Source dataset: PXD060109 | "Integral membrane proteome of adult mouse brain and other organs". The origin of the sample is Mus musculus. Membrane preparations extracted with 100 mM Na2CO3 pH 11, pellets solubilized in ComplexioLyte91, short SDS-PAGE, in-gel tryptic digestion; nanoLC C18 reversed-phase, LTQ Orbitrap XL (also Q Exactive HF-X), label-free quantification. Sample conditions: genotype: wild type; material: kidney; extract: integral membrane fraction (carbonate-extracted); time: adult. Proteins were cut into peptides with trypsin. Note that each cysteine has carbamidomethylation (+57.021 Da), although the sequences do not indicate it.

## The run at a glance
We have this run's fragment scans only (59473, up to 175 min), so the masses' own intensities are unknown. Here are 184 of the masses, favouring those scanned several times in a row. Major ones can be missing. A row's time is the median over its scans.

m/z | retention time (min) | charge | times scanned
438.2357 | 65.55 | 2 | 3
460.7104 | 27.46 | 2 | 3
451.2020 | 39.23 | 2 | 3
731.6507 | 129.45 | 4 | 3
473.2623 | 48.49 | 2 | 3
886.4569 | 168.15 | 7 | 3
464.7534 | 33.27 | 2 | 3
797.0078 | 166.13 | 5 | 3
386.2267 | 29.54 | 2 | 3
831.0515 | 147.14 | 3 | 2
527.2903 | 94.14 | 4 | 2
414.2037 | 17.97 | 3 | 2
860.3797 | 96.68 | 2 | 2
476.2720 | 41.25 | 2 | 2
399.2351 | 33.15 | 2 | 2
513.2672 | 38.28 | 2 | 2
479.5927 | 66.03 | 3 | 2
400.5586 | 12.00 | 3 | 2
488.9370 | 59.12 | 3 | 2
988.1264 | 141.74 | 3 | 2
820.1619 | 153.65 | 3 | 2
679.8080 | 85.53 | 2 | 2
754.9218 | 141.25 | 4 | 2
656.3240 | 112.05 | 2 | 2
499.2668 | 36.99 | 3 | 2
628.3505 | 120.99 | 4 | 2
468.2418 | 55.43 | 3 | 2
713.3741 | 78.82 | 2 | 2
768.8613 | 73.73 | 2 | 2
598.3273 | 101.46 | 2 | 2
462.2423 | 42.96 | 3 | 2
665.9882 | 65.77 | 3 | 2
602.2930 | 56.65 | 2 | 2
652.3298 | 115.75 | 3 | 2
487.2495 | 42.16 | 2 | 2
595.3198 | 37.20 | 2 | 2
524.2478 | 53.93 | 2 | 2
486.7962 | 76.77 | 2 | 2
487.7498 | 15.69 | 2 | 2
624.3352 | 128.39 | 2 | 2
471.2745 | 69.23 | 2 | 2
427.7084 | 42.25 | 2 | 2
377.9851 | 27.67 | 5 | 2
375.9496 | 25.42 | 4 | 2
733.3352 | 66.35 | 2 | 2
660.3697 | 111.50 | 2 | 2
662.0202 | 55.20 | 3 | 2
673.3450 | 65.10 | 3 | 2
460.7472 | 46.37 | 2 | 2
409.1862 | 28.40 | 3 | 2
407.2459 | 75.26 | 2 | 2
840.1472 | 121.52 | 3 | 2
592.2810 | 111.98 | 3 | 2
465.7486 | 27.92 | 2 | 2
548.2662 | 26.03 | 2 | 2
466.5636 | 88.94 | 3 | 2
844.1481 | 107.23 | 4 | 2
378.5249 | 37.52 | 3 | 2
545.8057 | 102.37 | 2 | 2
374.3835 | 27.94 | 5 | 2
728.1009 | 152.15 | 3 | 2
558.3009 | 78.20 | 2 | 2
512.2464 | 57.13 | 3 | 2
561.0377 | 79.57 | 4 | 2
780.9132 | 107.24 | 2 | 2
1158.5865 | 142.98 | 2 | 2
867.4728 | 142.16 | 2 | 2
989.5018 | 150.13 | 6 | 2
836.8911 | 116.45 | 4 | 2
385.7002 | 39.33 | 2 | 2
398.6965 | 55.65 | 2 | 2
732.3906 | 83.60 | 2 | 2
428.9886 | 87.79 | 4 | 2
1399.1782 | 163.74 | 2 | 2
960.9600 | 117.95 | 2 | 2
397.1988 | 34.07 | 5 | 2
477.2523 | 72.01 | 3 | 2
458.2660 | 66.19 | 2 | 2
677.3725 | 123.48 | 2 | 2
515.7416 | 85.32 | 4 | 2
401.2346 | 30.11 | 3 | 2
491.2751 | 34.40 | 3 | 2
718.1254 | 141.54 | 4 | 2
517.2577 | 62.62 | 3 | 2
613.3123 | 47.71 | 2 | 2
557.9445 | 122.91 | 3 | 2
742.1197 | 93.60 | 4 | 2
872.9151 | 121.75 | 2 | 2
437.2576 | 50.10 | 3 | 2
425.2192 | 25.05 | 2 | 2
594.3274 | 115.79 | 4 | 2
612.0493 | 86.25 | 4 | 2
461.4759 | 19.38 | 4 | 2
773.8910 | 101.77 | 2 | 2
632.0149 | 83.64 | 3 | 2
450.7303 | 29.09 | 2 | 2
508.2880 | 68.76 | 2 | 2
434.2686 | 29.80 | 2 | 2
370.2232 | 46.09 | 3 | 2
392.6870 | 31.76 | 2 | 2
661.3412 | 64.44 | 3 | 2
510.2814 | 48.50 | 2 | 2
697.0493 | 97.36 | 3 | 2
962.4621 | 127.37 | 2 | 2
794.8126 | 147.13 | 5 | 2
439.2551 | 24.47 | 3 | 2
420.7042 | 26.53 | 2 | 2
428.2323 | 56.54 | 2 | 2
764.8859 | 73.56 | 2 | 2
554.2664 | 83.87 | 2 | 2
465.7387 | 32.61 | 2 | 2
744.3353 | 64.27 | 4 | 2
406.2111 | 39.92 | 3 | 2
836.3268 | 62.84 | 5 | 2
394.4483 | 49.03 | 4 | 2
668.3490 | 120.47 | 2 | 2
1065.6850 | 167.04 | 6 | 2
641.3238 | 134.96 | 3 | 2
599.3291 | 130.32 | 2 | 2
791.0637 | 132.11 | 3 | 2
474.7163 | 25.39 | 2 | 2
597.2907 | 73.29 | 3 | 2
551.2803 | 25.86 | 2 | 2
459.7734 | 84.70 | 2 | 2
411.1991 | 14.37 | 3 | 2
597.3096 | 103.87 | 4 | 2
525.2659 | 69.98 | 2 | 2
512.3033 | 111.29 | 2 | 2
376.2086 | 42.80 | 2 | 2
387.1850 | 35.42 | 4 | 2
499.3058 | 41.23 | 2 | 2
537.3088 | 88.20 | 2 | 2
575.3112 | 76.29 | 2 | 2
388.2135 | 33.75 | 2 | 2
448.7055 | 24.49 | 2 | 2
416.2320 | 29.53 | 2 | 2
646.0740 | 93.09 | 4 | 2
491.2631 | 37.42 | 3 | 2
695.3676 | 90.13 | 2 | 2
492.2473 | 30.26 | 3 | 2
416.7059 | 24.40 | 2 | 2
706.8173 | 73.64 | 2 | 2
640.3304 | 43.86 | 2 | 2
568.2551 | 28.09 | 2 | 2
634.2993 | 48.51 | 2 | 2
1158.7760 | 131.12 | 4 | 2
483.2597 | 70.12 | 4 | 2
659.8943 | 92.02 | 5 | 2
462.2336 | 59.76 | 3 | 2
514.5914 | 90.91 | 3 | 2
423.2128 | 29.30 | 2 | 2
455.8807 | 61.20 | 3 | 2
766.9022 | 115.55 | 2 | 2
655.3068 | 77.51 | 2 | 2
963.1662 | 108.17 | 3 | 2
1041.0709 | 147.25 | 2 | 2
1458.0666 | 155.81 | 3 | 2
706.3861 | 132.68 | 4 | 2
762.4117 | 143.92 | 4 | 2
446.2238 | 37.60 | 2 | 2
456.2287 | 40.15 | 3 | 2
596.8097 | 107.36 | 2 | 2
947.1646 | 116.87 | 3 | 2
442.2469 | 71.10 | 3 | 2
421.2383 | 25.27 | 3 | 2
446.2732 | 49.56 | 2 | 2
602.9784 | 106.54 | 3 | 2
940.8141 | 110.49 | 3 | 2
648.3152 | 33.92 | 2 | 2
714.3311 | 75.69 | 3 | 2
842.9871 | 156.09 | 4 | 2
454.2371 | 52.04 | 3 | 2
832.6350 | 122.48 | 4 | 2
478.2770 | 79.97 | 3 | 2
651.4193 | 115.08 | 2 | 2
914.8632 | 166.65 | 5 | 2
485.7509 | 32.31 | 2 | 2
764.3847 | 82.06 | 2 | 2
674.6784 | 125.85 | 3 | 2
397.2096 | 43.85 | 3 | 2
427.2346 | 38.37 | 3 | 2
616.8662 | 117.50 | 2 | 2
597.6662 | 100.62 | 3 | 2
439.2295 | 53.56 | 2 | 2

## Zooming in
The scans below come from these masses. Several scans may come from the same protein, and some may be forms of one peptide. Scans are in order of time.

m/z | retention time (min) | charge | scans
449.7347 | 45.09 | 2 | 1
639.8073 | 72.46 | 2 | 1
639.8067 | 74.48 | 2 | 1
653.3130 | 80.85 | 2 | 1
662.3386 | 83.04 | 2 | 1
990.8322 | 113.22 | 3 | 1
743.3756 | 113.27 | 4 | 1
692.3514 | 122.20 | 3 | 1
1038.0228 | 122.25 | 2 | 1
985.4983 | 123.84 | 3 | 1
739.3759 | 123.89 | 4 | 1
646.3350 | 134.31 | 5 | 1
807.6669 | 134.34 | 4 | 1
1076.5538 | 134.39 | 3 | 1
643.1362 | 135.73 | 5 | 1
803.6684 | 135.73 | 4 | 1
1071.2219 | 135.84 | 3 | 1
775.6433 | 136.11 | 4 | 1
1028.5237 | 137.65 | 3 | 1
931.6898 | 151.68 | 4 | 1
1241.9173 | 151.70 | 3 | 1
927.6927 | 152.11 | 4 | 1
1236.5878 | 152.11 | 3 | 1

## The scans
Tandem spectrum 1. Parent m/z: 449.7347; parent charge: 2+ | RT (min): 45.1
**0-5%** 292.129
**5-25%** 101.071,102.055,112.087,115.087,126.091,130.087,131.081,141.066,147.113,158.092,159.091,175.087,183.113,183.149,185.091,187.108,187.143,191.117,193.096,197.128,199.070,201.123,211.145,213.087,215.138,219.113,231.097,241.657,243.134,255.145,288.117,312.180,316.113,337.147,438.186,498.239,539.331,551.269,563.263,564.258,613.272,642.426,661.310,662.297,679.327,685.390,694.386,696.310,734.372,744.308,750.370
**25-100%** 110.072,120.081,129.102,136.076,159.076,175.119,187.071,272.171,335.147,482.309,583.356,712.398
Ranking:
- DAETPLPR | 0.99
From: V-type proton ATPase 116 kDa subunit a 4 (Atp6v0a4, Q920R6)
Fragment ions: 175.119 y1 +R, 272.171 y2 +P, 482.309 y4 +PL, 241.657 y4(2+), 583.356 y5 +T, 712.398 y6 +E, 187.071 b2 +DA, 316.113 b3 +E, 158.092 y1-NH3, 255.145 y2-NH3, 694.386 y6-H2O, 159.076 a2, 288.117 a3, 183.149 PL-CO internal, 211.145 PL internal, 213.087 ET-H2O internal, 231.097 ET internal, 102.055 immonium E, 112.087 immonium R-NH3

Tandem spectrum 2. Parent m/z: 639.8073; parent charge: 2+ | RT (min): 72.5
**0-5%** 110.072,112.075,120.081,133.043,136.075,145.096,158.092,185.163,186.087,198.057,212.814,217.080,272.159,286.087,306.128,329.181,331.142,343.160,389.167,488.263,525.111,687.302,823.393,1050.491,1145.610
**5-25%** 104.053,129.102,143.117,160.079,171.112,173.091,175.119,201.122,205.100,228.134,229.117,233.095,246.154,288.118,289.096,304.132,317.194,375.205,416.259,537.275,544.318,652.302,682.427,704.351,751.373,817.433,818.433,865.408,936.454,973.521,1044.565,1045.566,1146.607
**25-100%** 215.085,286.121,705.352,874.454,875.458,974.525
Ranking:
- DLNANVN[Deamidated]SFQR | 0.90
From: V-type proton ATPase 116 kDa subunit a 4 (Atp6v0a4, Q920R6)
Fragment ions: 175.119 y1 +R, 537.275 y4 +SFQ, 652.302 y5 +N[Deamidated], 751.373 y6 +V, 865.408 y7 +N, 936.454 y8 +A, 1050.491 y9 +N, 229.117 b2 +DL, 343.160 b3 +N, 158.092 y1-NH3, 201.122 a2, 120.081 immonium F

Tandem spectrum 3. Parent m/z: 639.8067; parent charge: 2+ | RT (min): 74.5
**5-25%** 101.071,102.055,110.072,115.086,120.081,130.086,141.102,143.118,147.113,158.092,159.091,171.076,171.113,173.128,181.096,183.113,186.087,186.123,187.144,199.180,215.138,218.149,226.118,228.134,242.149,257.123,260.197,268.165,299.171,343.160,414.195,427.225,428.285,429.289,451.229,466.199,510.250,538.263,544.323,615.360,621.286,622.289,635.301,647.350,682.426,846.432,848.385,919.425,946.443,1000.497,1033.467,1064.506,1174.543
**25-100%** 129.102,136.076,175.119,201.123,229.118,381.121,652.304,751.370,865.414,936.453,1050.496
Same precursor as scan 2, but 2 min later. A modification may sit on another residue here, which would move the fragments between the two sites. Recurring here: scan 2's b2, b3, y1, y5, y6, y7, y8 and y9.
Ranking:
- DLNANVNSFQ[Deamidated]R | 0.98
From: V-type proton ATPase 116 kDa subunit a 4 (Atp6v0a4, Q920R6)
Fragment ions: 175.119 y1 +R, 451.229 y3 +FQ[Deamidated], 538.263 y4 +S, 652.304 y5 +N, 751.370 y6 +V, 865.414 y7 +N, 936.453 y8 +A, 1050.496 y9 +N, 229.118 b2 +DL, 343.160 b3 +N, 414.195 b4 +A, 158.092 y1-NH3, 848.385 y7-NH3, 919.425 y8-NH3, 1033.467 y9-NH3, 201.123 a2, 186.087 NA internal, 228.134 LN internal, 299.171 LNA internal, 120.081 immonium F

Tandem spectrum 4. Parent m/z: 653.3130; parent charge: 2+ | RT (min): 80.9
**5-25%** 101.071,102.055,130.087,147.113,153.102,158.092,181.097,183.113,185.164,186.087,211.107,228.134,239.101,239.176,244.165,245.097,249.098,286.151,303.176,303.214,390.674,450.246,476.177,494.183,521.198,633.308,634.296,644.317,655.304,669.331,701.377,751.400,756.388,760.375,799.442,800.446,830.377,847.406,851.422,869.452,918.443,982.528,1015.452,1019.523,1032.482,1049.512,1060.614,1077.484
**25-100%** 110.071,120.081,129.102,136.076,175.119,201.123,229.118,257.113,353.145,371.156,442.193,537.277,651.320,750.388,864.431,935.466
Ranking:
- [Formyl]-DLNANVNSFQR | 0.90
From: V-type proton ATPase 116 kDa subunit a 4 (Atp6v0a4, Q920R6)
Fragment ions: 175.119 y1 +R, 303.176 y2 +Q, 450.246 y3 +F, 537.277 y4 +S, 651.320 y5 +N, 750.388 y6 +V, 864.431 y7 +N, 935.466 y8 +A, 1049.512 y9 +N, 257.113 b2 +[Formyl]-DL, 371.156 b3 +N, 442.193 b4 +A, 655.304 b6 +NV, 158.092 y1-NH3, 286.151 y2-NH3, 633.308 y5-H2O, 634.296 y5-NH3, 847.406 y7-NH3, 918.443 y8-NH3, 1032.482 y9-NH3, 239.101 b2-H2O, 353.145 b3-H2O, 229.118 a2, 186.087 NA internal, 228.134 LN internal, 101.071 immonium Q, 120.081 immonium F

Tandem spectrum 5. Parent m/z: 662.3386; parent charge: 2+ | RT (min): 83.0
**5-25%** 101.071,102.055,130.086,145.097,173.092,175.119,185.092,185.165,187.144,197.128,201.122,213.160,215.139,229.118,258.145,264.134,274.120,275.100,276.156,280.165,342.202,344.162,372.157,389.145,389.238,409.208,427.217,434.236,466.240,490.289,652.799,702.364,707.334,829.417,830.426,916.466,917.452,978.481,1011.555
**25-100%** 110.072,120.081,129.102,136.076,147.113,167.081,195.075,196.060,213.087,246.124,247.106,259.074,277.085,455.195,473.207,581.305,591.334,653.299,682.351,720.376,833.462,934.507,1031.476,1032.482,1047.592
Ranking:
- EM[Oxidation]ITLETTLEK | 0.99
From: V-type proton ATPase 116 kDa subunit a 4 (Atp6v0a4, Q920R6)
Fragment ions: 147.113 y1 +K, 276.156 y2 +E, 389.238 y3 +L, 490.289 y4 +T, 591.334 y5 +T, 720.376 y6 +E, 833.462 y7 +L, 934.507 y8 +T, 1047.592 y9 +I, 277.085 b2 +EM[Oxidation], 129.102 y1-H2O, 130.086 y1-NH3, 258.145 y2-H2O, 702.364 y6-H2O, 213.087 b2-CH4SO, 259.074 b2-H2O, 372.157 b3-H2O, 427.217 b4-CH4SO, 473.207 b4-H2O, 102.055 a1
Probably co-isolated: QYDSFTFTASR/2 at m/z 661.80, with 175.119 y1, 434.236 y4, 581.305 y5, 682.351 y6, 829.417 y7, 1031.476 y9

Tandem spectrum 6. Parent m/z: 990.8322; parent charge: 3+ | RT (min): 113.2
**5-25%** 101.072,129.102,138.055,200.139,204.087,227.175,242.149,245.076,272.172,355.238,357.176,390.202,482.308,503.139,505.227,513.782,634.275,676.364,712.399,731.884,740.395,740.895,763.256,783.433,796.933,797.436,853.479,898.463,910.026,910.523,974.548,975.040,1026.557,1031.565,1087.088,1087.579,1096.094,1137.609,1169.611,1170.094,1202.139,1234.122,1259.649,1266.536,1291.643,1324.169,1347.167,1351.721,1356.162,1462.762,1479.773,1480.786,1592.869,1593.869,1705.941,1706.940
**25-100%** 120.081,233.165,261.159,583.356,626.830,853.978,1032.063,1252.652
Against scan 1, the neutral mass is about 2072.02 Da heavier. The peaks in common include that scan's y2, y4, y5 and y6.
Ranking:
- FLEDEM[Oxidation]QNEILIQVPEKDAETPLPR | 0.99
From: V-type proton ATPase 116 kDa subunit a 4 (Atp6v0a4, Q920R6)
Fragment ions: 272.172 y2 +PR, 482.308 y4 +PL, 583.356 y5 +T, 712.399 y6 +E, 783.433 y7 +A, 898.463 y8 +D, 1026.557 y9 +K, 513.782 y9(2+), 1252.652 y11 +PE, 626.830 y11(2+), 1351.721 y12 +V, 676.364 y12(2+), 1479.773 y13 +Q, 740.395 y13(2+), 1592.869 y14 +I, 796.933 y14(2+), 1705.941 y15 +L, 853.479 y15(2+), 910.026 y16(2+) +I, 974.548 y17(2+) +E, 1031.565 y18(2+) +N, 261.159 b2 +FL, 390.202 b3 +E, 505.227 b4 +D, 634.275 b5 +E, 1462.762 y13-NH3, 731.884 y13-NH3(2+), 1087.088 y19-NH3(2+), 1347.167 y23-NH3(2+), 233.165 a2, 227.175 IL internal, 242.149 IQ internal, 245.076 ED internal, 357.176 NEI internal, 101.072 immonium Q, 120.081 immonium F, 740.895 y13(2+) 13C, 797.436 y14(2+) 13C, 853.978 y15(2+) 13C, 910.523 y16(2+) 13C, 1032.063 y18(2+) 13C, 1480.786 y13 13C, 1593.869 y14 13C, 1706.940 y15 13C

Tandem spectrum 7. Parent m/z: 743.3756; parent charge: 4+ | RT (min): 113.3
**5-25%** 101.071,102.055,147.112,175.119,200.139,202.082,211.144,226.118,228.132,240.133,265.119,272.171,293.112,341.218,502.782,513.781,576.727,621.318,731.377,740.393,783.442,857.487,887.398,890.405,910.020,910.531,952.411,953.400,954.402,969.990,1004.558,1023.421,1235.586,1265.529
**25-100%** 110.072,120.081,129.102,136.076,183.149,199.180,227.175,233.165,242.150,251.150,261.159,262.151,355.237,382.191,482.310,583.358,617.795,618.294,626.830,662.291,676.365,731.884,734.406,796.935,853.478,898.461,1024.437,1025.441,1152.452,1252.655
The same neutral mass as scan 6, at another charge and at about the same time. Shared peaks include that scan's y9(2+), y11, y11(2+), y12(2+), y13(2+), y14(2+), y15(2+) and y16(2+).
Ranking:
- FLEDEM[Oxidation]QNEILIQVPEKDAETPLPR | 0.99
From: V-type proton ATPase 116 kDa subunit a 4 (Atp6v0a4, Q920R6)
Fragment ions: 175.119 y1 +R, 272.171 y2 +P, 482.310 y4 +PL, 583.358 y5 +T, 783.442 y7 +AE, 898.461 y8 +D, 513.781 y9(2+) +K, 1252.655 y11 +PE, 626.830 y11(2+), 676.365 y12(2+) +V, 740.393 y13(2+) +Q, 796.935 y14(2+) +I, 853.478 y15(2+) +L, 910.020 y16(2+) +I, 261.159 b2 +FL, 1023.421 b8, 1152.452 b9 +E, 1265.529 b10 +I, 731.884 y13-NH3(2+), 233.165 a2, 183.149 PL-CO internal, 199.180 IL-CO internal, 200.139 QV-CO internal, 211.144 PL internal, 227.175 IL internal, 228.132 QV internal, 242.150 IQ internal, 341.218 IQV internal, 101.071 immonium Q, 102.055 immonium E, 120.081 immonium F

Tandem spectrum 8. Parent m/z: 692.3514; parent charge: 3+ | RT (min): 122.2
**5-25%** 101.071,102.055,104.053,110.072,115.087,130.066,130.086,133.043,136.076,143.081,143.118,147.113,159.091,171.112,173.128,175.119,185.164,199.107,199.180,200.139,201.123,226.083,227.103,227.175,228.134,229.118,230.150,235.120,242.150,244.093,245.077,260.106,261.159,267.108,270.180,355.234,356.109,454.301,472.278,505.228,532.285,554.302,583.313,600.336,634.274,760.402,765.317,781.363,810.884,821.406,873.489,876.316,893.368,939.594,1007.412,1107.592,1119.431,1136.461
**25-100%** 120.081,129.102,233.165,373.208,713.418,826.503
Compared with scan 6, the neutral mass is about 895.44 Da lighter. Recurring here: scan 6's b2, b4 and b5.
Ranking:
- FLEDEMQNEILIQVPEK | 0.99
From: V-type proton ATPase 116 kDa subunit a 4 (Atp6v0a4, Q920R6)
Fragment ions: 147.113 y1 +K, 373.208 y3 +PE, 472.278 y4 +V, 600.336 y5 +Q, 713.418 y6 +I, 826.503 y7 +L, 939.594 y8 +I, 261.159 b2 +FL, 505.228 b4 +ED, 634.274 b5 +E, 765.317 b6 +M, 893.368 b7 +Q, 1007.412 b8 +N, 1136.461 b9 +E, 129.102 y1-H2O, 130.086 y1-NH3, 130.066 y2-NH3(2+), 583.313 y5-NH3, 1119.431 b9-NH3, 233.165 a2, 199.107 PE-CO internal, 199.180 IL-CO internal, 200.139 QV-CO internal, 226.083 NE-H2O internal, 227.103 PE internal, 227.175 IL internal, 228.134 QV internal, 242.150 IQ internal, 244.093 NE internal, 245.077 ED internal, 260.106 MQ internal, 355.234 LIQ internal, 454.301 LIQV internal, 101.071 immonium Q, 102.055 immonium E, 104.053 immonium M, 120.081 immonium F

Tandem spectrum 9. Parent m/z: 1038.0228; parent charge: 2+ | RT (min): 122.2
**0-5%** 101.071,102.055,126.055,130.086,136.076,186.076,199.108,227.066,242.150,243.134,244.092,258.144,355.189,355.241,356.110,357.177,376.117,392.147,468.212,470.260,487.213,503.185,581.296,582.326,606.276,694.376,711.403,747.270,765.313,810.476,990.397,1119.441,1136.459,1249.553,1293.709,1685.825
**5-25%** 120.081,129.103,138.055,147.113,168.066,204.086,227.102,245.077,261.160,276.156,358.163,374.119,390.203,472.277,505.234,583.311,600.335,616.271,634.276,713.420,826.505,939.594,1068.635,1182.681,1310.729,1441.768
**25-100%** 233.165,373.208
The same neutral mass as scan 8, at another charge and at about the same time. Recurring here: scan 8's b9, y1, y3, y4, y5, y6, y7 and y8.
Ranking:
- FLEDEMQNEILIQVPEK | 0.99
From: V-type proton ATPase 116 kDa subunit a 4 (Atp6v0a4, Q920R6)
Fragment ions: 147.113 y1 +K, 276.156 y2 +E, 373.208 y3 +P, 472.277 y4 +V, 600.335 y5 +Q, 713.420 y6 +I, 826.505 y7 +L, 939.594 y8 +I, 1068.635 y9 +E, 1182.681 y10 +N, 1310.729 y11 +Q, 1441.768 y12 +M, 1685.825 y14 +DE, 261.160 b2 +FL, 390.203 b3 +E, 505.234 b4 +D, 634.276 b5 +E, 765.313 b6 +M, 1136.459 b9 +QNE, 1249.553 b10 +I, 129.103 y1-H2O, 130.086 y1-NH3, 258.144 y2-H2O, 582.326 y5-H2O, 583.311 y5-NH3, 1293.709 y11-NH3, 487.213 b4-H2O, 616.271 b5-H2O, 990.397 b8-NH3, 1119.441 b9-NH3, 233.165 a2, 606.276 a5, 199.108 PE-CO internal, 227.066 ED-H2O internal, 227.102 PE internal, 242.150 IQ internal, 243.134 LE internal, 244.092 NE internal, 245.077 ED internal, 356.110 EDE-H2O internal, 357.177 NEI internal, 358.163 LED internal, 374.119 EDE internal, 376.117 DEM internal, 470.260 NEIL internal, 101.071 immonium Q, 102.055 immonium E, 120.081 immonium F

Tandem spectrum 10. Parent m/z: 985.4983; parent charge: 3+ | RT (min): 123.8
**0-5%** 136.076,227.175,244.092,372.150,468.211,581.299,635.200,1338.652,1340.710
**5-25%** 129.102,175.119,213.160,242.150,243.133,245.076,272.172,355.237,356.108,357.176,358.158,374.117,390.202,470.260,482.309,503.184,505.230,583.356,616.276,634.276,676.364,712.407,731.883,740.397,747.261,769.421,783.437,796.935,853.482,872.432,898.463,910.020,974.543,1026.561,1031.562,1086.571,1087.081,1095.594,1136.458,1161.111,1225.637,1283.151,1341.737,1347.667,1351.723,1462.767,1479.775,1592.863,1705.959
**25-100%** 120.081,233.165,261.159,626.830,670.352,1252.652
Compared with scan 7, the neutral mass is about 16.00 Da lighter. The peaks in common include scan 7's y8, y11, y11(2+), y12(2+), y13(2+), y14(2+), y15(2+) and y16(2+). Shifted by that mass: that scan's b9 to 1136.458.
Ranking:
- FLEDEMQNEILIQVPEKDAETPLPR | 0.99
From: V-type proton ATPase 116 kDa subunit a 4 (Atp6v0a4, Q920R6)
Fragment ions: 175.119 y1 +R, 272.172 y2 +P, 482.309 y4 +PL, 583.356 y5 +T, 783.437 y7 +AE, 898.463 y8 +D, 1026.561 y9 +K, 1252.652 y11 +PE, 626.830 y11(2+), 1351.723 y12 +V, 676.364 y12(2+), 1479.775 y13 +Q, 740.397 y13(2+), 1592.863 y14 +I, 796.935 y14(2+), 1705.959 y15 +L, 853.482 y15(2+), 910.020 y16(2+) +I, 974.543 y17(2+) +E, 1031.562 y18(2+) +N, 1095.594 y19(2+) +Q, 1161.111 y20(2+) +M, 1225.637 y21(2+) +E, 1283.151 y22(2+) +D, 1347.667 y23(2+) +E, 261.159 b2 +FL, 390.202 b3 +E, 505.230 b4 +D, 634.276 b5 +E, 1136.458 b9, 1462.767 y13-NH3, 731.883 y13-NH3(2+), 1087.081 y19-NH3(2+), 1338.652 y23-H2O(2+), 233.165 a2, 227.175 IL internal, 242.150 IQ internal, 243.133 LE internal, 244.092 NE internal, 245.076 ED internal, 355.237 LIQ internal, 356.108 EDE-H2O internal, 357.176 NEI internal, 358.158 LED internal, 372.150 QNE internal, 374.117 EDE internal, 470.260 NEIL internal, 120.081 immonium F

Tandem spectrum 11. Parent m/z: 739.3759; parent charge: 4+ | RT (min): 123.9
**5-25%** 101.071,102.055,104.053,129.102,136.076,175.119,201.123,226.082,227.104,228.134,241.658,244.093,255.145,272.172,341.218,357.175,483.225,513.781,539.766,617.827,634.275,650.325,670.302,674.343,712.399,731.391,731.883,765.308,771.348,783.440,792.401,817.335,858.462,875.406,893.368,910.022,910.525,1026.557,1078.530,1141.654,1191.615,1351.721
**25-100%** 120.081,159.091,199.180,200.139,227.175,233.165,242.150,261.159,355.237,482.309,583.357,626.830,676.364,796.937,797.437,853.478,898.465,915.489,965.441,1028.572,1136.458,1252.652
The same neutral mass as scan 10, in a different charge state and at about the same time. Shared peaks include that scan's y9, y11, y11(2+), y12, y12(2+), y14(2+), y15(2+) and y16(2+).
Ranking:
- FLEDEMQNEILIQVPEKDAETPLPR | 0.99
From: V-type proton ATPase 116 kDa subunit a 4 (Atp6v0a4, Q920R6)
Fragment ions: 175.119 y1 +R, 272.172 y2 +P, 482.309 y4 +PL, 241.658 y4(2+), 583.357 y5 +T, 712.399 y6 +E, 783.440 y7 +A, 898.465 y8 +D, 1026.557 y9 +K, 513.781 y9(2+), 1252.652 y11 +PE, 626.830 y11(2+), 1351.721 y12 +V, 676.364 y12(2+), 796.937 y14(2+) +IQ, 853.478 y15(2+) +L, 910.022 y16(2+) +I, 261.159 b2 +FL, 634.275 b5 +EDE, 765.308 b6 +M, 893.368 b7 +Q, 1136.458 b9 +NE, 255.145 y2-NH3, 617.827 y11-H2O(2+), 731.391 y13-H2O(2+), 731.883 y13-NH3(2+), 233.165 a2, 199.180 IL-CO internal, 200.139 QV-CO internal, 226.082 NE-H2O internal, 227.104 PE internal, 227.175 IL internal, 228.134 QV internal, 242.150 IQ internal, 244.093 NE internal, 341.218 IQV internal, 355.237 LIQ internal, 357.175 NEI internal, 670.302 PEKDAE internal, 101.071 immonium Q, 102.055 immonium E, 104.053 immonium M, 120.081 immonium F, 797.437 y14(2+) 13C, 910.525 y16(2+) 13C

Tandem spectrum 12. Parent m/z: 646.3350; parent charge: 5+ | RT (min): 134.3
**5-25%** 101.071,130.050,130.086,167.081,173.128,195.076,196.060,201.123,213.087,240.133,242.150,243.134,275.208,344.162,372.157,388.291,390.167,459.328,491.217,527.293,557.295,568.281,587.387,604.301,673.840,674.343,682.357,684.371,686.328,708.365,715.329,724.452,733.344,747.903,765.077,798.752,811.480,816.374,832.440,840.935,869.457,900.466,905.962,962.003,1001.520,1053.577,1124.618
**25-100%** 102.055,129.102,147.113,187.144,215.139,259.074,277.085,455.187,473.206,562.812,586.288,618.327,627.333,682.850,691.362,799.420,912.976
Ranking:
- EM[Oxidation]ITLETTLEKLEGELQEANQSHQALKK | 0.99
From: V-type proton ATPase 116 kDa subunit a 4 (Atp6v0a4, Q920R6)
Fragment ions: 147.113 y1 +K, 275.208 y2 +K, 388.291 y3 +L, 459.328 y4 +A, 587.387 y5 +Q, 724.452 y6 +H, 811.480 y7 +S, 1053.577 y9 +NQ, 527.293 y9(2+), 1124.618 y10 +A, 562.812 y10(2+), 627.333 y11(2+) +E, 691.362 y12(2+) +Q, 747.903 y13(2+) +L, 840.935 y15(2+) +GE, 962.003 y17(2+) +LE, 684.371 y18(3+) +K, 765.077 y20(3+) +LE, 798.752 y21(3+) +T, 832.440 y22(3+) +T, 277.085 b2 +EM[Oxidation], 390.167 b3 +I, 491.217 b4 +T, 604.301 b5 +L, 733.344 b6 +E, 129.102 y1-H2O, 130.086 y1-NH3, 618.327 y11-H2O(2+), 682.357 y12-H2O(2+), 682.850 y12-NH3(2+), 213.087 b2-CH4SO, 259.074 b2-H2O, 372.157 b3-H2O, 473.206 b4-H2O, 586.288 b5-H2O, 715.329 b6-H2O, 816.374 b7-H2O, 102.055 a1, 187.144 IT-CO internal, 215.139 IT internal, 242.150 LQ internal, 243.134 LE internal, 101.071 immonium Q

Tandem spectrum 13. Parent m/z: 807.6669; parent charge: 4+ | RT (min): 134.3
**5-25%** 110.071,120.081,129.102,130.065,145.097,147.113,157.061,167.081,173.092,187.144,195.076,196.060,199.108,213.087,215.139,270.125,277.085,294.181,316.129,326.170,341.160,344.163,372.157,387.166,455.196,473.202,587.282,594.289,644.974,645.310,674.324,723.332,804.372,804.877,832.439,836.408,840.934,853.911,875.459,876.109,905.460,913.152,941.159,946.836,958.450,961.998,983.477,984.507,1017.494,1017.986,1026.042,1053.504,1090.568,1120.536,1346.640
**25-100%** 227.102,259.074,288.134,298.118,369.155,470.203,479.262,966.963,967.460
Same neutral mass as scan 12, in a different charge state and at about the same time. The peaks in common include scan 12's b2, y1, y15(2+), y17(2+) and y22(3+).
Ranking:
- EM[Oxidation]ITLETTLEKLEGELQEANQSHQALKK | 0.90
From: V-type proton ATPase 116 kDa subunit a 4 (Atp6v0a4, Q920R6)
Fragment ions: 147.113 y1 +K, 840.934 y15(2+), 905.460 y16(2+) +E, 961.998 y17(2+) +L, 1026.042 y18(2+) +K, 1090.568 y19(2+) +E, 832.439 y22(3+) +TTL, 875.459 y23(3+) +E, 913.152 y24(3+) +L, 946.836 y25(3+) +T, 277.085 b2 +EM[Oxidation], 129.102 y1-H2O, 213.087 b2-CH4SO, 259.074 b2-H2O, 326.170 b3-CH4SO, 372.157 b3-H2O, 473.202 b4-H2O, 110.071 immonium H

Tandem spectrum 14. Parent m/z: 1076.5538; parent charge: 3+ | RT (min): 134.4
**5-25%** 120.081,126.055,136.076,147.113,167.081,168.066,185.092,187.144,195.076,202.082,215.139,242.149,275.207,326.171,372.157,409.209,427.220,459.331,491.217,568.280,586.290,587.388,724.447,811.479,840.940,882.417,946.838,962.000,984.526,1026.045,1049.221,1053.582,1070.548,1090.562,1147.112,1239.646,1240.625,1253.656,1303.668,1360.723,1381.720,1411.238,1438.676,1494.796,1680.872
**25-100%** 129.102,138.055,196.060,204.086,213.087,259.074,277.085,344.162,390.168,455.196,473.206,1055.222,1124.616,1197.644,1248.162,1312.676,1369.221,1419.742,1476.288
The same neutral mass as scan 12, at another charge and at about the same time. The peaks in common include scan 12's y4, y5, y6, y7, y9, y10, y15(2+) and y17(2+).
Ranking:
- EM[Oxidation]ITLETTLEKLEGELQEANQSHQALKK | 0.99
From: V-type proton ATPase 116 kDa subunit a 4 (Atp6v0a4, Q920R6)
Fragment ions: 147.113 y1 +K, 275.207 y2 +K, 459.331 y4 +AL, 587.388 y5 +Q, 724.447 y6 +H, 811.479 y7 +S, 1053.582 y9 +NQ, 1124.616 y10 +A, 1253.656 y11 +E, 1381.720 y12 +Q, 1494.796 y13 +L, 1680.872 y15 +GE, 840.940 y15(2+), 962.000 y17(2+) +LE, 1026.045 y18(2+) +K, 1090.562 y19(2+) +E, 1147.112 y20(2+) +L, 1197.644 y21(2+) +T, 1248.162 y22(2+) +T, 1312.676 y23(2+) +E, 1369.221 y24(2+) +L, 1419.742 y25(2+) +T, 946.838 y25(3+), 1476.288 y26(2+) +I, 984.526 y26(3+), 277.085 b2 +EM[Oxidation], 390.168 b3 +I, 491.217 b4 +T, 129.102 y1-H2O, 1239.646 y22-NH3(2+), 1303.668 y23-H2O(2+), 1360.723 y24-NH3(2+), 1411.238 y25-NH3(2+), 213.087 b2-CH4SO, 259.074 b2-H2O, 326.171 b3-CH4SO, 372.157 b3-H2O, 427.220 b4-CH4SO, 473.206 b4-H2O, 586.290 b5-H2O, 1055.222 parent-CH4SO(3+), 1070.548 parent-H2O(3+), 187.144 IT-CO internal, 215.139 IT internal, 242.149 LQ internal

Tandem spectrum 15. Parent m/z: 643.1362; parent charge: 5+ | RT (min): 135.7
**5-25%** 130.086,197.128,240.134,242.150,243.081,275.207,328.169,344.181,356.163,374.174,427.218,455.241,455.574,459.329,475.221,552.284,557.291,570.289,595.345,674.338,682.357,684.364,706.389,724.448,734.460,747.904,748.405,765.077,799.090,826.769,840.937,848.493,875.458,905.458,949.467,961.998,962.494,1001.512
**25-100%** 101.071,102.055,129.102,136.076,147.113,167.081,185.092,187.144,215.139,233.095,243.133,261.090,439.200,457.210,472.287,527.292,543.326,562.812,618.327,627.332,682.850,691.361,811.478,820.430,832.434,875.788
Compared with scan 13, the neutral mass is about 15.99 Da lighter. Recurring here: scan 13's y1, y15(2+), y16(2+), y17(2+), y22(3+) and y23(3+). Moved by the same mass: that scan's b2 to 261.090.
Ranking:
- EMITLETTLEKLEGELQEANQSHQALKK | 0.99
From: V-type proton ATPase 116 kDa subunit a 4 (Atp6v0a4, Q920R6)
Fragment ions: 147.113 y1 +K, 275.207 y2 +K, 459.329 y4 +AL, 724.448 y6 +HQ, 811.478 y7 +S, 527.292 y9(2+) +NQ, 562.812 y10(2+) +A, 627.332 y11(2+) +E, 691.361 y12(2+) +Q, 747.904 y13(2+) +L, 840.937 y15(2+) +GE, 905.458 y16(2+) +E, 961.998 y17(2+) +L, 684.364 y18(3+) +K, 765.077 y20(3+) +LE, 832.434 y22(3+) +TT, 875.458 y23(3+) +E, 261.090 b2 +EM, 374.174 b3 +I, 475.221 b4 +T, 129.102 y1-H2O, 130.086 y1-NH3, 618.327 y11-H2O(2+), 682.357 y12-H2O(2+), 682.850 y12-NH3(2+), 243.081 b2-H2O, 356.163 b3-H2O, 457.210 b4-H2O, 570.289 b5-H2O, 102.055 a1, 233.095 a2, 187.144 IT-CO internal, 197.128 IT-H2O internal, 215.139 IT internal, 242.150 LQ internal, 243.133 LE internal, 344.181 TLE internal, 101.071 immonium Q, 748.405 y13(2+) 13C, 875.788 y23(3+) 13C, 962.494 y17(2+) 13C

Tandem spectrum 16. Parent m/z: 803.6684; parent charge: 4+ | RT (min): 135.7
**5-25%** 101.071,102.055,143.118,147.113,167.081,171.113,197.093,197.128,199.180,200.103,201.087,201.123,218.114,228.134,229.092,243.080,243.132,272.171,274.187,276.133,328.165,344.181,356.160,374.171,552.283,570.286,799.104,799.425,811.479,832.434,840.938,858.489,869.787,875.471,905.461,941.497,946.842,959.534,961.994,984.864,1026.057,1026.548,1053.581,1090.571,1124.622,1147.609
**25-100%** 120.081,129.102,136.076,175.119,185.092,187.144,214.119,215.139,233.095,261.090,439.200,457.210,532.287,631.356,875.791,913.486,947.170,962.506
The same neutral mass as scan 15, in a different charge state and at about the same time. Shared peaks include scan 15's b3, y1, y7, y15(2+), y16(2+), y17(2+), y22(3+) and y23(3+).
Ranking:
- EMITLETTLEKLEGELQEANQSHQALKK | 0.90
From: V-type proton ATPase 116 kDa subunit a 4 (Atp6v0a4, Q920R6)
Fragment ions: 147.113 y1 +K, 811.479 y7, 1053.581 y9 +NQ, 1124.622 y10 +A, 840.938 y15(2+), 905.461 y16(2+) +E, 961.994 y17(2+) +L, 1026.057 y18(2+) +K, 1090.571 y19(2+) +E, 832.434 y22(3+) +TTL, 875.471 y23(3+) +E, 946.842 y25(3+) +TL, 261.090 b2 +EM, 374.171 b3 +I, 129.102 y1-H2O, 243.080 b2-H2O, 356.160 b3-H2O, 457.210 b4-H2O, 102.055 a1, 233.095 a2, 799.425 parent-NH3(4+), 344.181 TLE internal, 101.071 immonium Q
Probably co-isolated: FDGALNVDLTEFQTNLVPYPR/3 at m/z 803.74, with 175.119 y1, 272.171 y2, 532.287 y4, 631.356 y5, 858.489 y7, 959.534 y8

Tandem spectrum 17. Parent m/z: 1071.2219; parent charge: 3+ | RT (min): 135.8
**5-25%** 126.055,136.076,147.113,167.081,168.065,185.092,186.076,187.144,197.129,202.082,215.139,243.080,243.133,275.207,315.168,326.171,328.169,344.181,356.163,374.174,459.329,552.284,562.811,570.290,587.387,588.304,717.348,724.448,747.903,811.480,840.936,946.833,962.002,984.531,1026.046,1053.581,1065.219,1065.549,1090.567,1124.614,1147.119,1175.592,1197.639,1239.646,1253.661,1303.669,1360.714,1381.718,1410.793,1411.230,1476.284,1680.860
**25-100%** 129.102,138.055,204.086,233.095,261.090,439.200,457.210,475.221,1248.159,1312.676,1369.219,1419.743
Same neutral mass as scan 16, at another charge and at about the same time. Shared peaks include scan 16's y7, y9, y10, y15(2+), y17(2+), y18(2+), y19(2+) and y25(3+).
Ranking:
- EMITLETTLEKLEGELQEANQSHQALKK | 0.99
From: V-type proton ATPase 116 kDa subunit a 4 (Atp6v0a4, Q920R6)
Fragment ions: 147.113 y1 +K, 275.207 y2 +K, 459.329 y4 +AL, 587.387 y5 +Q, 724.448 y6 +H, 811.480 y7 +S, 1053.581 y9 +NQ, 1124.614 y10 +A, 562.811 y10(2+), 1253.661 y11 +E, 1381.718 y12 +Q, 747.903 y13(2+) +L, 1680.860 y15 +GE, 840.936 y15(2+), 962.002 y17(2+) +LE, 1026.046 y18(2+) +K, 1090.567 y19(2+) +E, 1147.119 y20(2+) +L, 1197.639 y21(2+) +T, 1248.159 y22(2+) +T, 1312.676 y23(2+) +E, 1369.219 y24(2+) +L, 1419.743 y25(2+) +T, 946.833 y25(3+), 1476.284 y26(2+) +I, 984.531 y26(3+), 261.090 b2 +EM, 374.174 b3 +I, 475.221 b4 +T, 588.304 b5 +L, 717.348 b6 +E, 129.102 y1-H2O, 1239.646 y22-NH3(2+), 1303.669 y23-H2O(2+), 1360.714 y24-NH3(2+), 1411.230 y25-NH3(2+), 243.080 b2-H2O, 356.163 b3-H2O, 457.210 b4-H2O, 570.290 b5-H2O, 233.095 a2, 1065.219 parent-H2O(3+), 1065.549 parent-NH3(3+), 187.144 IT-CO internal, 197.129 IT-H2O internal, 215.139 IT internal, 243.133 LE internal, 326.171 TLE-H2O internal, 344.181 TLE internal

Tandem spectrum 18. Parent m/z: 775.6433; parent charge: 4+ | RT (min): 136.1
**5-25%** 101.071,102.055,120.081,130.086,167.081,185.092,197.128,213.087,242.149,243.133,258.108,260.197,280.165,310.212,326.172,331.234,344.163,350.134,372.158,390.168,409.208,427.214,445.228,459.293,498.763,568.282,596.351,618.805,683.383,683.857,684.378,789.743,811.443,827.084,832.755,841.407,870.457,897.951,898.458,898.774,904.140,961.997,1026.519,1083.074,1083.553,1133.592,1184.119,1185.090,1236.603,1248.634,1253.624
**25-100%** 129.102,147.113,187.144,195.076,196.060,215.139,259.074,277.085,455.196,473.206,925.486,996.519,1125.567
Compared with scan 13, this peptide measures about 128.09 Da lighter. The peaks in common include scan 13's b2 and y1. Moved by the same mass, divided by the ion's charge: scan 13's y16(2+) to 841.407 (y15(2+) here), y17(2+) to 897.951 (y16(2+) here), y18(2+) to 961.997 (y17(2+) here), y19(2+) to 1026.519 (y18(2+) here), y22(3+) to 789.743 (y21(3+) here).
Ranking:
- EM[Oxidation]ITLETTLEKLEGELQEANQSHQALK | 0.99
From: V-type proton ATPase 116 kDa subunit a 4 (Atp6v0a4, Q920R6)
Fragment ions: 147.113 y1 +K, 260.197 y2 +L, 331.234 y3 +A, 459.293 y4 +Q, 596.351 y5 +H, 683.383 y6 +S, 811.443 y7 +Q, 925.486 y8 +N, 996.519 y9 +A, 498.763 y9(2+), 1125.567 y10 +E, 1253.624 y11 +Q, 683.857 y12(2+) +L, 841.407 y15(2+) +EGE, 897.951 y16(2+) +L, 961.997 y17(2+) +K, 1026.519 y18(2+) +E, 1083.074 y19(2+) +L, 1133.592 y20(2+) +T, 1184.119 y21(2+) +T, 789.743 y21(3+), 1248.634 y22(2+) +E, 832.755 y22(3+), 870.457 y23(3+) +L, 904.140 y24(3+) +T, 277.085 b2 +EM[Oxidation], 390.168 b3 +I, 129.102 y1-H2O, 130.086 y1-NH3, 1236.603 y11-NH3, 618.805 y11-NH3(2+), 213.087 b2-CH4SO, 259.074 b2-H2O, 326.172 b3-CH4SO, 372.158 b3-H2O, 473.206 b4-H2O, 102.055 a1, 187.144 IT-CO internal, 197.128 IT-H2O internal, 215.139 IT internal, 242.149 LQ internal, 243.133 LE internal, 258.108 QE internal, 445.228 TLET internal, 101.071 immonium Q, 898.458 y16(2+) 13C

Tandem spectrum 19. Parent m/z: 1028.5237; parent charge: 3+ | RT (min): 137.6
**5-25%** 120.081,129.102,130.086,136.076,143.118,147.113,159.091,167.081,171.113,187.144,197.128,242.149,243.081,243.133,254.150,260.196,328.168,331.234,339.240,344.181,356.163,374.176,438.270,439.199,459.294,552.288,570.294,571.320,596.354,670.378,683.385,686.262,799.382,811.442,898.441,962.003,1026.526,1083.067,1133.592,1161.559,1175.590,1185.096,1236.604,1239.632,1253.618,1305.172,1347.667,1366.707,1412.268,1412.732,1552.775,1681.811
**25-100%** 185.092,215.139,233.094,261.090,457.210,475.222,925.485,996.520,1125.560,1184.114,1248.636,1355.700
Against scan 18, the neutral mass is about 15.99 Da lighter. Shared peaks include scan 18's y10, y11, y17(2+), y18(2+), y19(2+), y20(2+), y21(2+) and y22(2+). Shifted by that mass: that scan's b2 to 261.090, b3 to 374.176.
Ranking:
- EMITLETTLEKLEGELQEANQSHQALK | 0.99
From: V-type proton ATPase 116 kDa subunit a 4 (Atp6v0a4, Q920R6)
Fragment ions: 147.113 y1 +K, 260.196 y2 +L, 331.234 y3 +A, 459.294 y4 +Q, 596.354 y5 +H, 683.385 y6 +S, 811.442 y7 +Q, 925.485 y8 +N, 996.520 y9 +A, 1125.560 y10 +E, 1253.618 y11 +Q, 1366.707 y12 +L, 1552.775 y14 +GE, 1681.811 y15 +E, 962.003 y17(2+) +KL, 1026.526 y18(2+) +E, 1083.067 y19(2+) +L, 1133.592 y20(2+) +T, 1184.114 y21(2+) +T, 1248.636 y22(2+) +E, 1305.172 y23(2+) +L, 1355.700 y24(2+) +T, 261.090 b2 +EM, 374.176 b3 +I, 475.222 b4 +T, 1161.559 b10, 129.102 y1-H2O, 130.086 y1-NH3, 1236.604 y11-NH3, 1175.590 y21-NH3(2+), 1239.632 y22-H2O(2+), 243.081 b2-H2O, 356.163 b3-H2O, 457.210 b4-H2O, 570.294 b5-H2O, 233.094 a2, 187.144 IT-CO internal, 197.128 IT-H2O internal, 215.139 IT internal, 242.149 LQ internal, 243.133 LE internal, 344.181 TLE internal

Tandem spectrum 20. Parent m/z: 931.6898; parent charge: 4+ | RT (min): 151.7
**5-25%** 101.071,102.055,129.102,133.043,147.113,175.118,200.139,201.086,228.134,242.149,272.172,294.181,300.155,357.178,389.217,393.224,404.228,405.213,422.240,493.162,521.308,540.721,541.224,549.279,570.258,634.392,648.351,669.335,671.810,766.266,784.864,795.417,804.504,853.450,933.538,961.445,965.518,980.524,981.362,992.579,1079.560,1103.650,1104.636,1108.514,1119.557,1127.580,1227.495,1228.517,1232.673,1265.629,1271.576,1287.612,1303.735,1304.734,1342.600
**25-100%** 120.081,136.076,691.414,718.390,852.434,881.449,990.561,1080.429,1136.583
Ranking:
- SEEM[Oxidation]CLSQVFLQVEAAYCCVAELGELGLVQFK | 0.99
From: V-type proton ATPase 116 kDa subunit a 4 (Atp6v0a4, Q920R6)
Fragment ions: 147.113 y1 +K, 294.181 y2 +F, 422.240 y3 +Q, 521.308 y4 +V, 634.392 y5 +L, 691.414 y6 +G, 804.504 y7 +L, 933.538 y8 +E, 990.561 y9 +G, 1103.650 y10 +L, 1232.673 y11 +E, 1303.735 y12 +A, 493.162 b4, 766.266 b6 +CL, 981.362 b8 +SQ, 1080.429 b9 +V, 1227.495 b10 +F, 129.102 y1-H2O, 404.228 y3-H2O, 405.213 y3-NH3, 1119.557 y20-H2O(2+), 200.139 QV-CO internal, 201.086 EA internal, 228.134 QV internal, 242.149 LQ internal, 300.155 VEA internal, 357.178 QVE internal, 389.217 FLQ internal, 101.071 immonium Q, 102.055 immonium E, 120.081 immonium F, 133.043 immonium C(cam), 136.076 immonium Y, 1304.734 y12 13C

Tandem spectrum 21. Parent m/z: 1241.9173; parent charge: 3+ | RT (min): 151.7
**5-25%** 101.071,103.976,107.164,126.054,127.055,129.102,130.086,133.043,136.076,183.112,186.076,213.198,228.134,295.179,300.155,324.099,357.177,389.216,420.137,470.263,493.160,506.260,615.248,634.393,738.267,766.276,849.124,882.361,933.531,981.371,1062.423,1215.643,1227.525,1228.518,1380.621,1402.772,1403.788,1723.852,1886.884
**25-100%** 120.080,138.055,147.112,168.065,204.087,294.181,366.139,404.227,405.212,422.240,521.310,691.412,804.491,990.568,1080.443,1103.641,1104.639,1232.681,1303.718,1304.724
The same neutral mass as scan 20, in a different charge state and at about the same time. Recurring here: scan 20's y5, y6, y7, y8, y9, y10, y11 and y12.
Ranking:
- SEEM[Oxidation]CLSQVFLQVEAAYCCVAELGELGLVQFK | 0.99
From: V-type proton ATPase 116 kDa subunit a 4 (Atp6v0a4, Q920R6)
Fragment ions: 147.112 y1 +K, 294.181 y2 +F, 422.240 y3 +Q, 521.310 y4 +V, 634.393 y5 +L, 691.412 y6 +G, 804.491 y7 +L, 933.531 y8 +E, 990.568 y9 +G, 1103.641 y10 +L, 1232.681 y11 +E, 1303.718 y12 +A, 1402.772 y13 +V, 493.160 b4, 766.276 b6 +CL, 981.371 b8 +SQ, 1080.443 b9 +V, 1227.525 b10 +F, 129.102 y1-H2O, 130.086 y1-NH3, 404.227 y3-H2O, 405.212 y3-NH3, 1215.643 y11-NH3, 1062.423 b9-H2O, 228.134 QV internal, 300.155 VEA internal, 324.099 YC internal, 357.177 QVE internal, 389.216 FLQ internal, 420.137 CCV internal, 470.263 LQVE internal, 101.071 immonium Q, 120.080 immonium F, 133.043 immonium C(cam), 136.076 immonium Y, 1104.639 y10 13C, 1228.518 b10 13C, 1304.724 y12 13C

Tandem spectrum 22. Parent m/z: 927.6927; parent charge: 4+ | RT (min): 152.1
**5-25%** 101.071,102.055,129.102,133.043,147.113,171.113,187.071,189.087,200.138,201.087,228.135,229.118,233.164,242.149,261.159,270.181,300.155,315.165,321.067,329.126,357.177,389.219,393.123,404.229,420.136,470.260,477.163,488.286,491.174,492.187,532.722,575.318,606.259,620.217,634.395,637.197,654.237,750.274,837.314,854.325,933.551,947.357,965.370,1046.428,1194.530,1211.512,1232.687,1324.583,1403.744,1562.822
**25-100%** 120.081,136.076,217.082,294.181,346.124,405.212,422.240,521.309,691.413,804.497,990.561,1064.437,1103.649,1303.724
Relative to scan 21, the neutral mass is about 15.99 Da lighter. Shared peaks include scan 21's y4, y5, y6, y7, y9, y10, y11 and y12. Moved by the same mass: that scan's b4 to 477.163, b6 to 750.274, b8 to 965.370, b9 to 1064.437, b10 to 1211.512.
Ranking:
- SEEMCLSQVFLQVEAAYCCVAELGELGLVQFK | 0.99
From: V-type proton ATPase 116 kDa subunit a 4 (Atp6v0a4, Q920R6)
Fragment ions: 147.113 y1 +K, 294.181 y2 +F, 422.240 y3 +Q, 521.309 y4 +V, 261.159 y4(2+), 634.395 y5 +L, 691.413 y6 +G, 804.497 y7 +L, 990.561 y9 +GE, 1103.649 y10 +L, 1232.687 y11 +E, 1303.724 y12 +A, 1562.822 y14 +CV, 217.082 b2 +SE, 346.124 b3 +E, 477.163 b4 +M, 637.197 b5 +C, 750.274 b6 +L, 837.314 b7 +S, 965.370 b8 +Q, 1064.437 b9 +V, 1211.512 b10 +F, 1324.583 b11 +L, 129.102 y1-H2O, 404.229 y3-H2O, 405.212 y3-NH3, 947.357 b8-H2O, 1046.428 b9-H2O, 189.087 a2, 171.113 VA internal, 187.071 GE internal, 200.138 QV-CO internal, 201.087 EA internal, 228.135 QV internal, 229.118 VE internal, 242.149 LQ internal, 270.181 GLV internal, 300.155 VEA internal, 315.165 SQV internal, 321.067 CC internal, 357.177 QVE internal, 389.219 FLQ internal, 420.136 CCV internal, 470.260 LQVE internal, 488.286 QVFL internal, 491.174 CCVA internal, 101.071 immonium Q, 102.055 immonium E, 120.081 immonium F, 133.043 immonium C(cam), 136.076 immonium Y

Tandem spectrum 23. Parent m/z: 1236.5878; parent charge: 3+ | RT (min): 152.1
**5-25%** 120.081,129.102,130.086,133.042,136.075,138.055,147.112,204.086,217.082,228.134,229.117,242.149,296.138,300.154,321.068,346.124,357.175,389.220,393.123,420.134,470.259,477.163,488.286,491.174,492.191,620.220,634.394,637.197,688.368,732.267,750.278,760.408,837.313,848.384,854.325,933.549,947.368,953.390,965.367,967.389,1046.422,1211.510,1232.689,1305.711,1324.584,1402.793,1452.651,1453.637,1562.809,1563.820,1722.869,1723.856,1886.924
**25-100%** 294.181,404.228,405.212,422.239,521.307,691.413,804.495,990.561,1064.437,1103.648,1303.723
The same neutral mass as scan 22, at another charge and at about the same time. The peaks in common include that scan's y5, y6, y7, y9, y10, y11, y12 and y14.
Ranking:
- SEEMCLSQVFLQVEAAYCCVAELGELGLVQFK | 0.99
From: V-type proton ATPase 116 kDa subunit a 4 (Atp6v0a4, Q920R6)
Fragment ions: 147.112 y1 +K, 294.181 y2 +F, 422.239 y3 +Q, 521.307 y4 +V, 634.394 y5 +L, 691.413 y6 +G, 804.495 y7 +L, 933.549 y8 +E, 990.561 y9 +G, 1103.648 y10 +L, 1232.689 y11 +E, 1303.723 y12 +A, 1402.793 y13 +V, 1562.809 y14 +C, 1722.869 y15 +C, 217.082 b2 +SE, 346.124 b3 +E, 477.163 b4 +M, 637.197 b5 +C, 750.278 b6 +L, 837.313 b7 +S, 965.367 b8 +Q, 1064.437 b9 +V, 1211.510 b10 +F, 1324.584 b11 +L, 1452.651 b12 +Q, 129.102 y1-H2O, 130.086 y1-NH3, 404.228 y3-H2O, 405.212 y3-NH3, 732.267 b6-H2O, 947.368 b8-H2O, 1046.422 b9-H2O, 228.134 QV internal, 229.117 VE internal, 242.149 LQ internal, 300.154 VEA internal, 321.068 CC internal, 357.175 QVE internal, 389.220 FLQ internal, 420.134 CCV internal, 470.259 LQVE internal, 488.286 QVFL internal, 491.174 CCVA internal, 492.191 MCLS internal, 120.081 immonium F, 133.042 immonium C(cam), 136.075 immonium Y, 1563.820 y14 13C

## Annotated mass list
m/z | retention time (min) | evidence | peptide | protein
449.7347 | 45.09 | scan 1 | DAETPLPR | Atp6v0a4
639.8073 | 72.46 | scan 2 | DLNANVN[Deamidated]SFQR | Atp6v0a4
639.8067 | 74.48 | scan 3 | DLNANVNSFQ[Deamidated]R | Atp6v0a4
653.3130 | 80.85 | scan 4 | [Formyl]-DLNANVNSFQR | Atp6v0a4
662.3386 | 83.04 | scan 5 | EM[Oxidation]ITLETTLEK | Atp6v0a4
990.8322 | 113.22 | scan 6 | FLEDEM[Oxidation]QNEILIQVPEKDAETPLPR | Atp6v0a4
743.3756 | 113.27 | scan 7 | FLEDEM[Oxidation]QNEILIQVPEKDAETPLPR | Atp6v0a4
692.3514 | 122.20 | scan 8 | FLEDEMQNEILIQVPEK | Atp6v0a4
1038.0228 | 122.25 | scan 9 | FLEDEMQNEILIQVPEK | Atp6v0a4
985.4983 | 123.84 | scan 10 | FLEDEMQNEILIQVPEKDAETPLPR | Atp6v0a4
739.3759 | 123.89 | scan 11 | FLEDEMQNEILIQVPEKDAETPLPR | Atp6v0a4
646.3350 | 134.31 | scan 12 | EM[Oxidation]ITLETTLEKLEGELQEANQSHQALKK | Atp6v0a4
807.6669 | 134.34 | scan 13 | EM[Oxidation]ITLETTLEKLEGELQEANQSHQALKK | Atp6v0a4
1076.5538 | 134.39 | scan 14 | EM[Oxidation]ITLETTLEKLEGELQEANQSHQALKK | Atp6v0a4
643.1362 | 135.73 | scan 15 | EMITLETTLEKLEGELQEANQSHQALKK | Atp6v0a4
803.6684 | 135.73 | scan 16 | EMITLETTLEKLEGELQEANQSHQALKK | Atp6v0a4
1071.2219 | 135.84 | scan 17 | EMITLETTLEKLEGELQEANQSHQALKK | Atp6v0a4
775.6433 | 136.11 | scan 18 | EM[Oxidation]ITLETTLEKLEGELQEANQSHQALK | Atp6v0a4
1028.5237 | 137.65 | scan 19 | EMITLETTLEKLEGELQEANQSHQALK | Atp6v0a4
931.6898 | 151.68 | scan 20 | SEEM[Oxidation]CLSQVFLQVEAAYCCVAELGELGLVQFK | Atp6v0a4
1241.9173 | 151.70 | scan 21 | SEEM[Oxidation]CLSQVFLQVEAAYCCVAELGELGLVQFK | Atp6v0a4
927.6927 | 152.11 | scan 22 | SEEMCLSQVFLQVEAAYCCVAELGELGLVQFK | Atp6v0a4
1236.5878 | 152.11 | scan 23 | SEEMCLSQVFLQVEAAYCCVAELGELGLVQFK | Atp6v0a4

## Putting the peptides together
- Scans 1, 2, 3, 4, 5, 6, 7, 8, 9, 10, 11, 12, 13, 14, 15, 16, 17, 18, 19, 20, 21, 22 and 23: 8 peptides of V-type proton ATPase 116 kDa subunit a 4 (Atp6v0a4, Q920R6). These scans cover residues 7-49 and 67-119 of its 833 residues.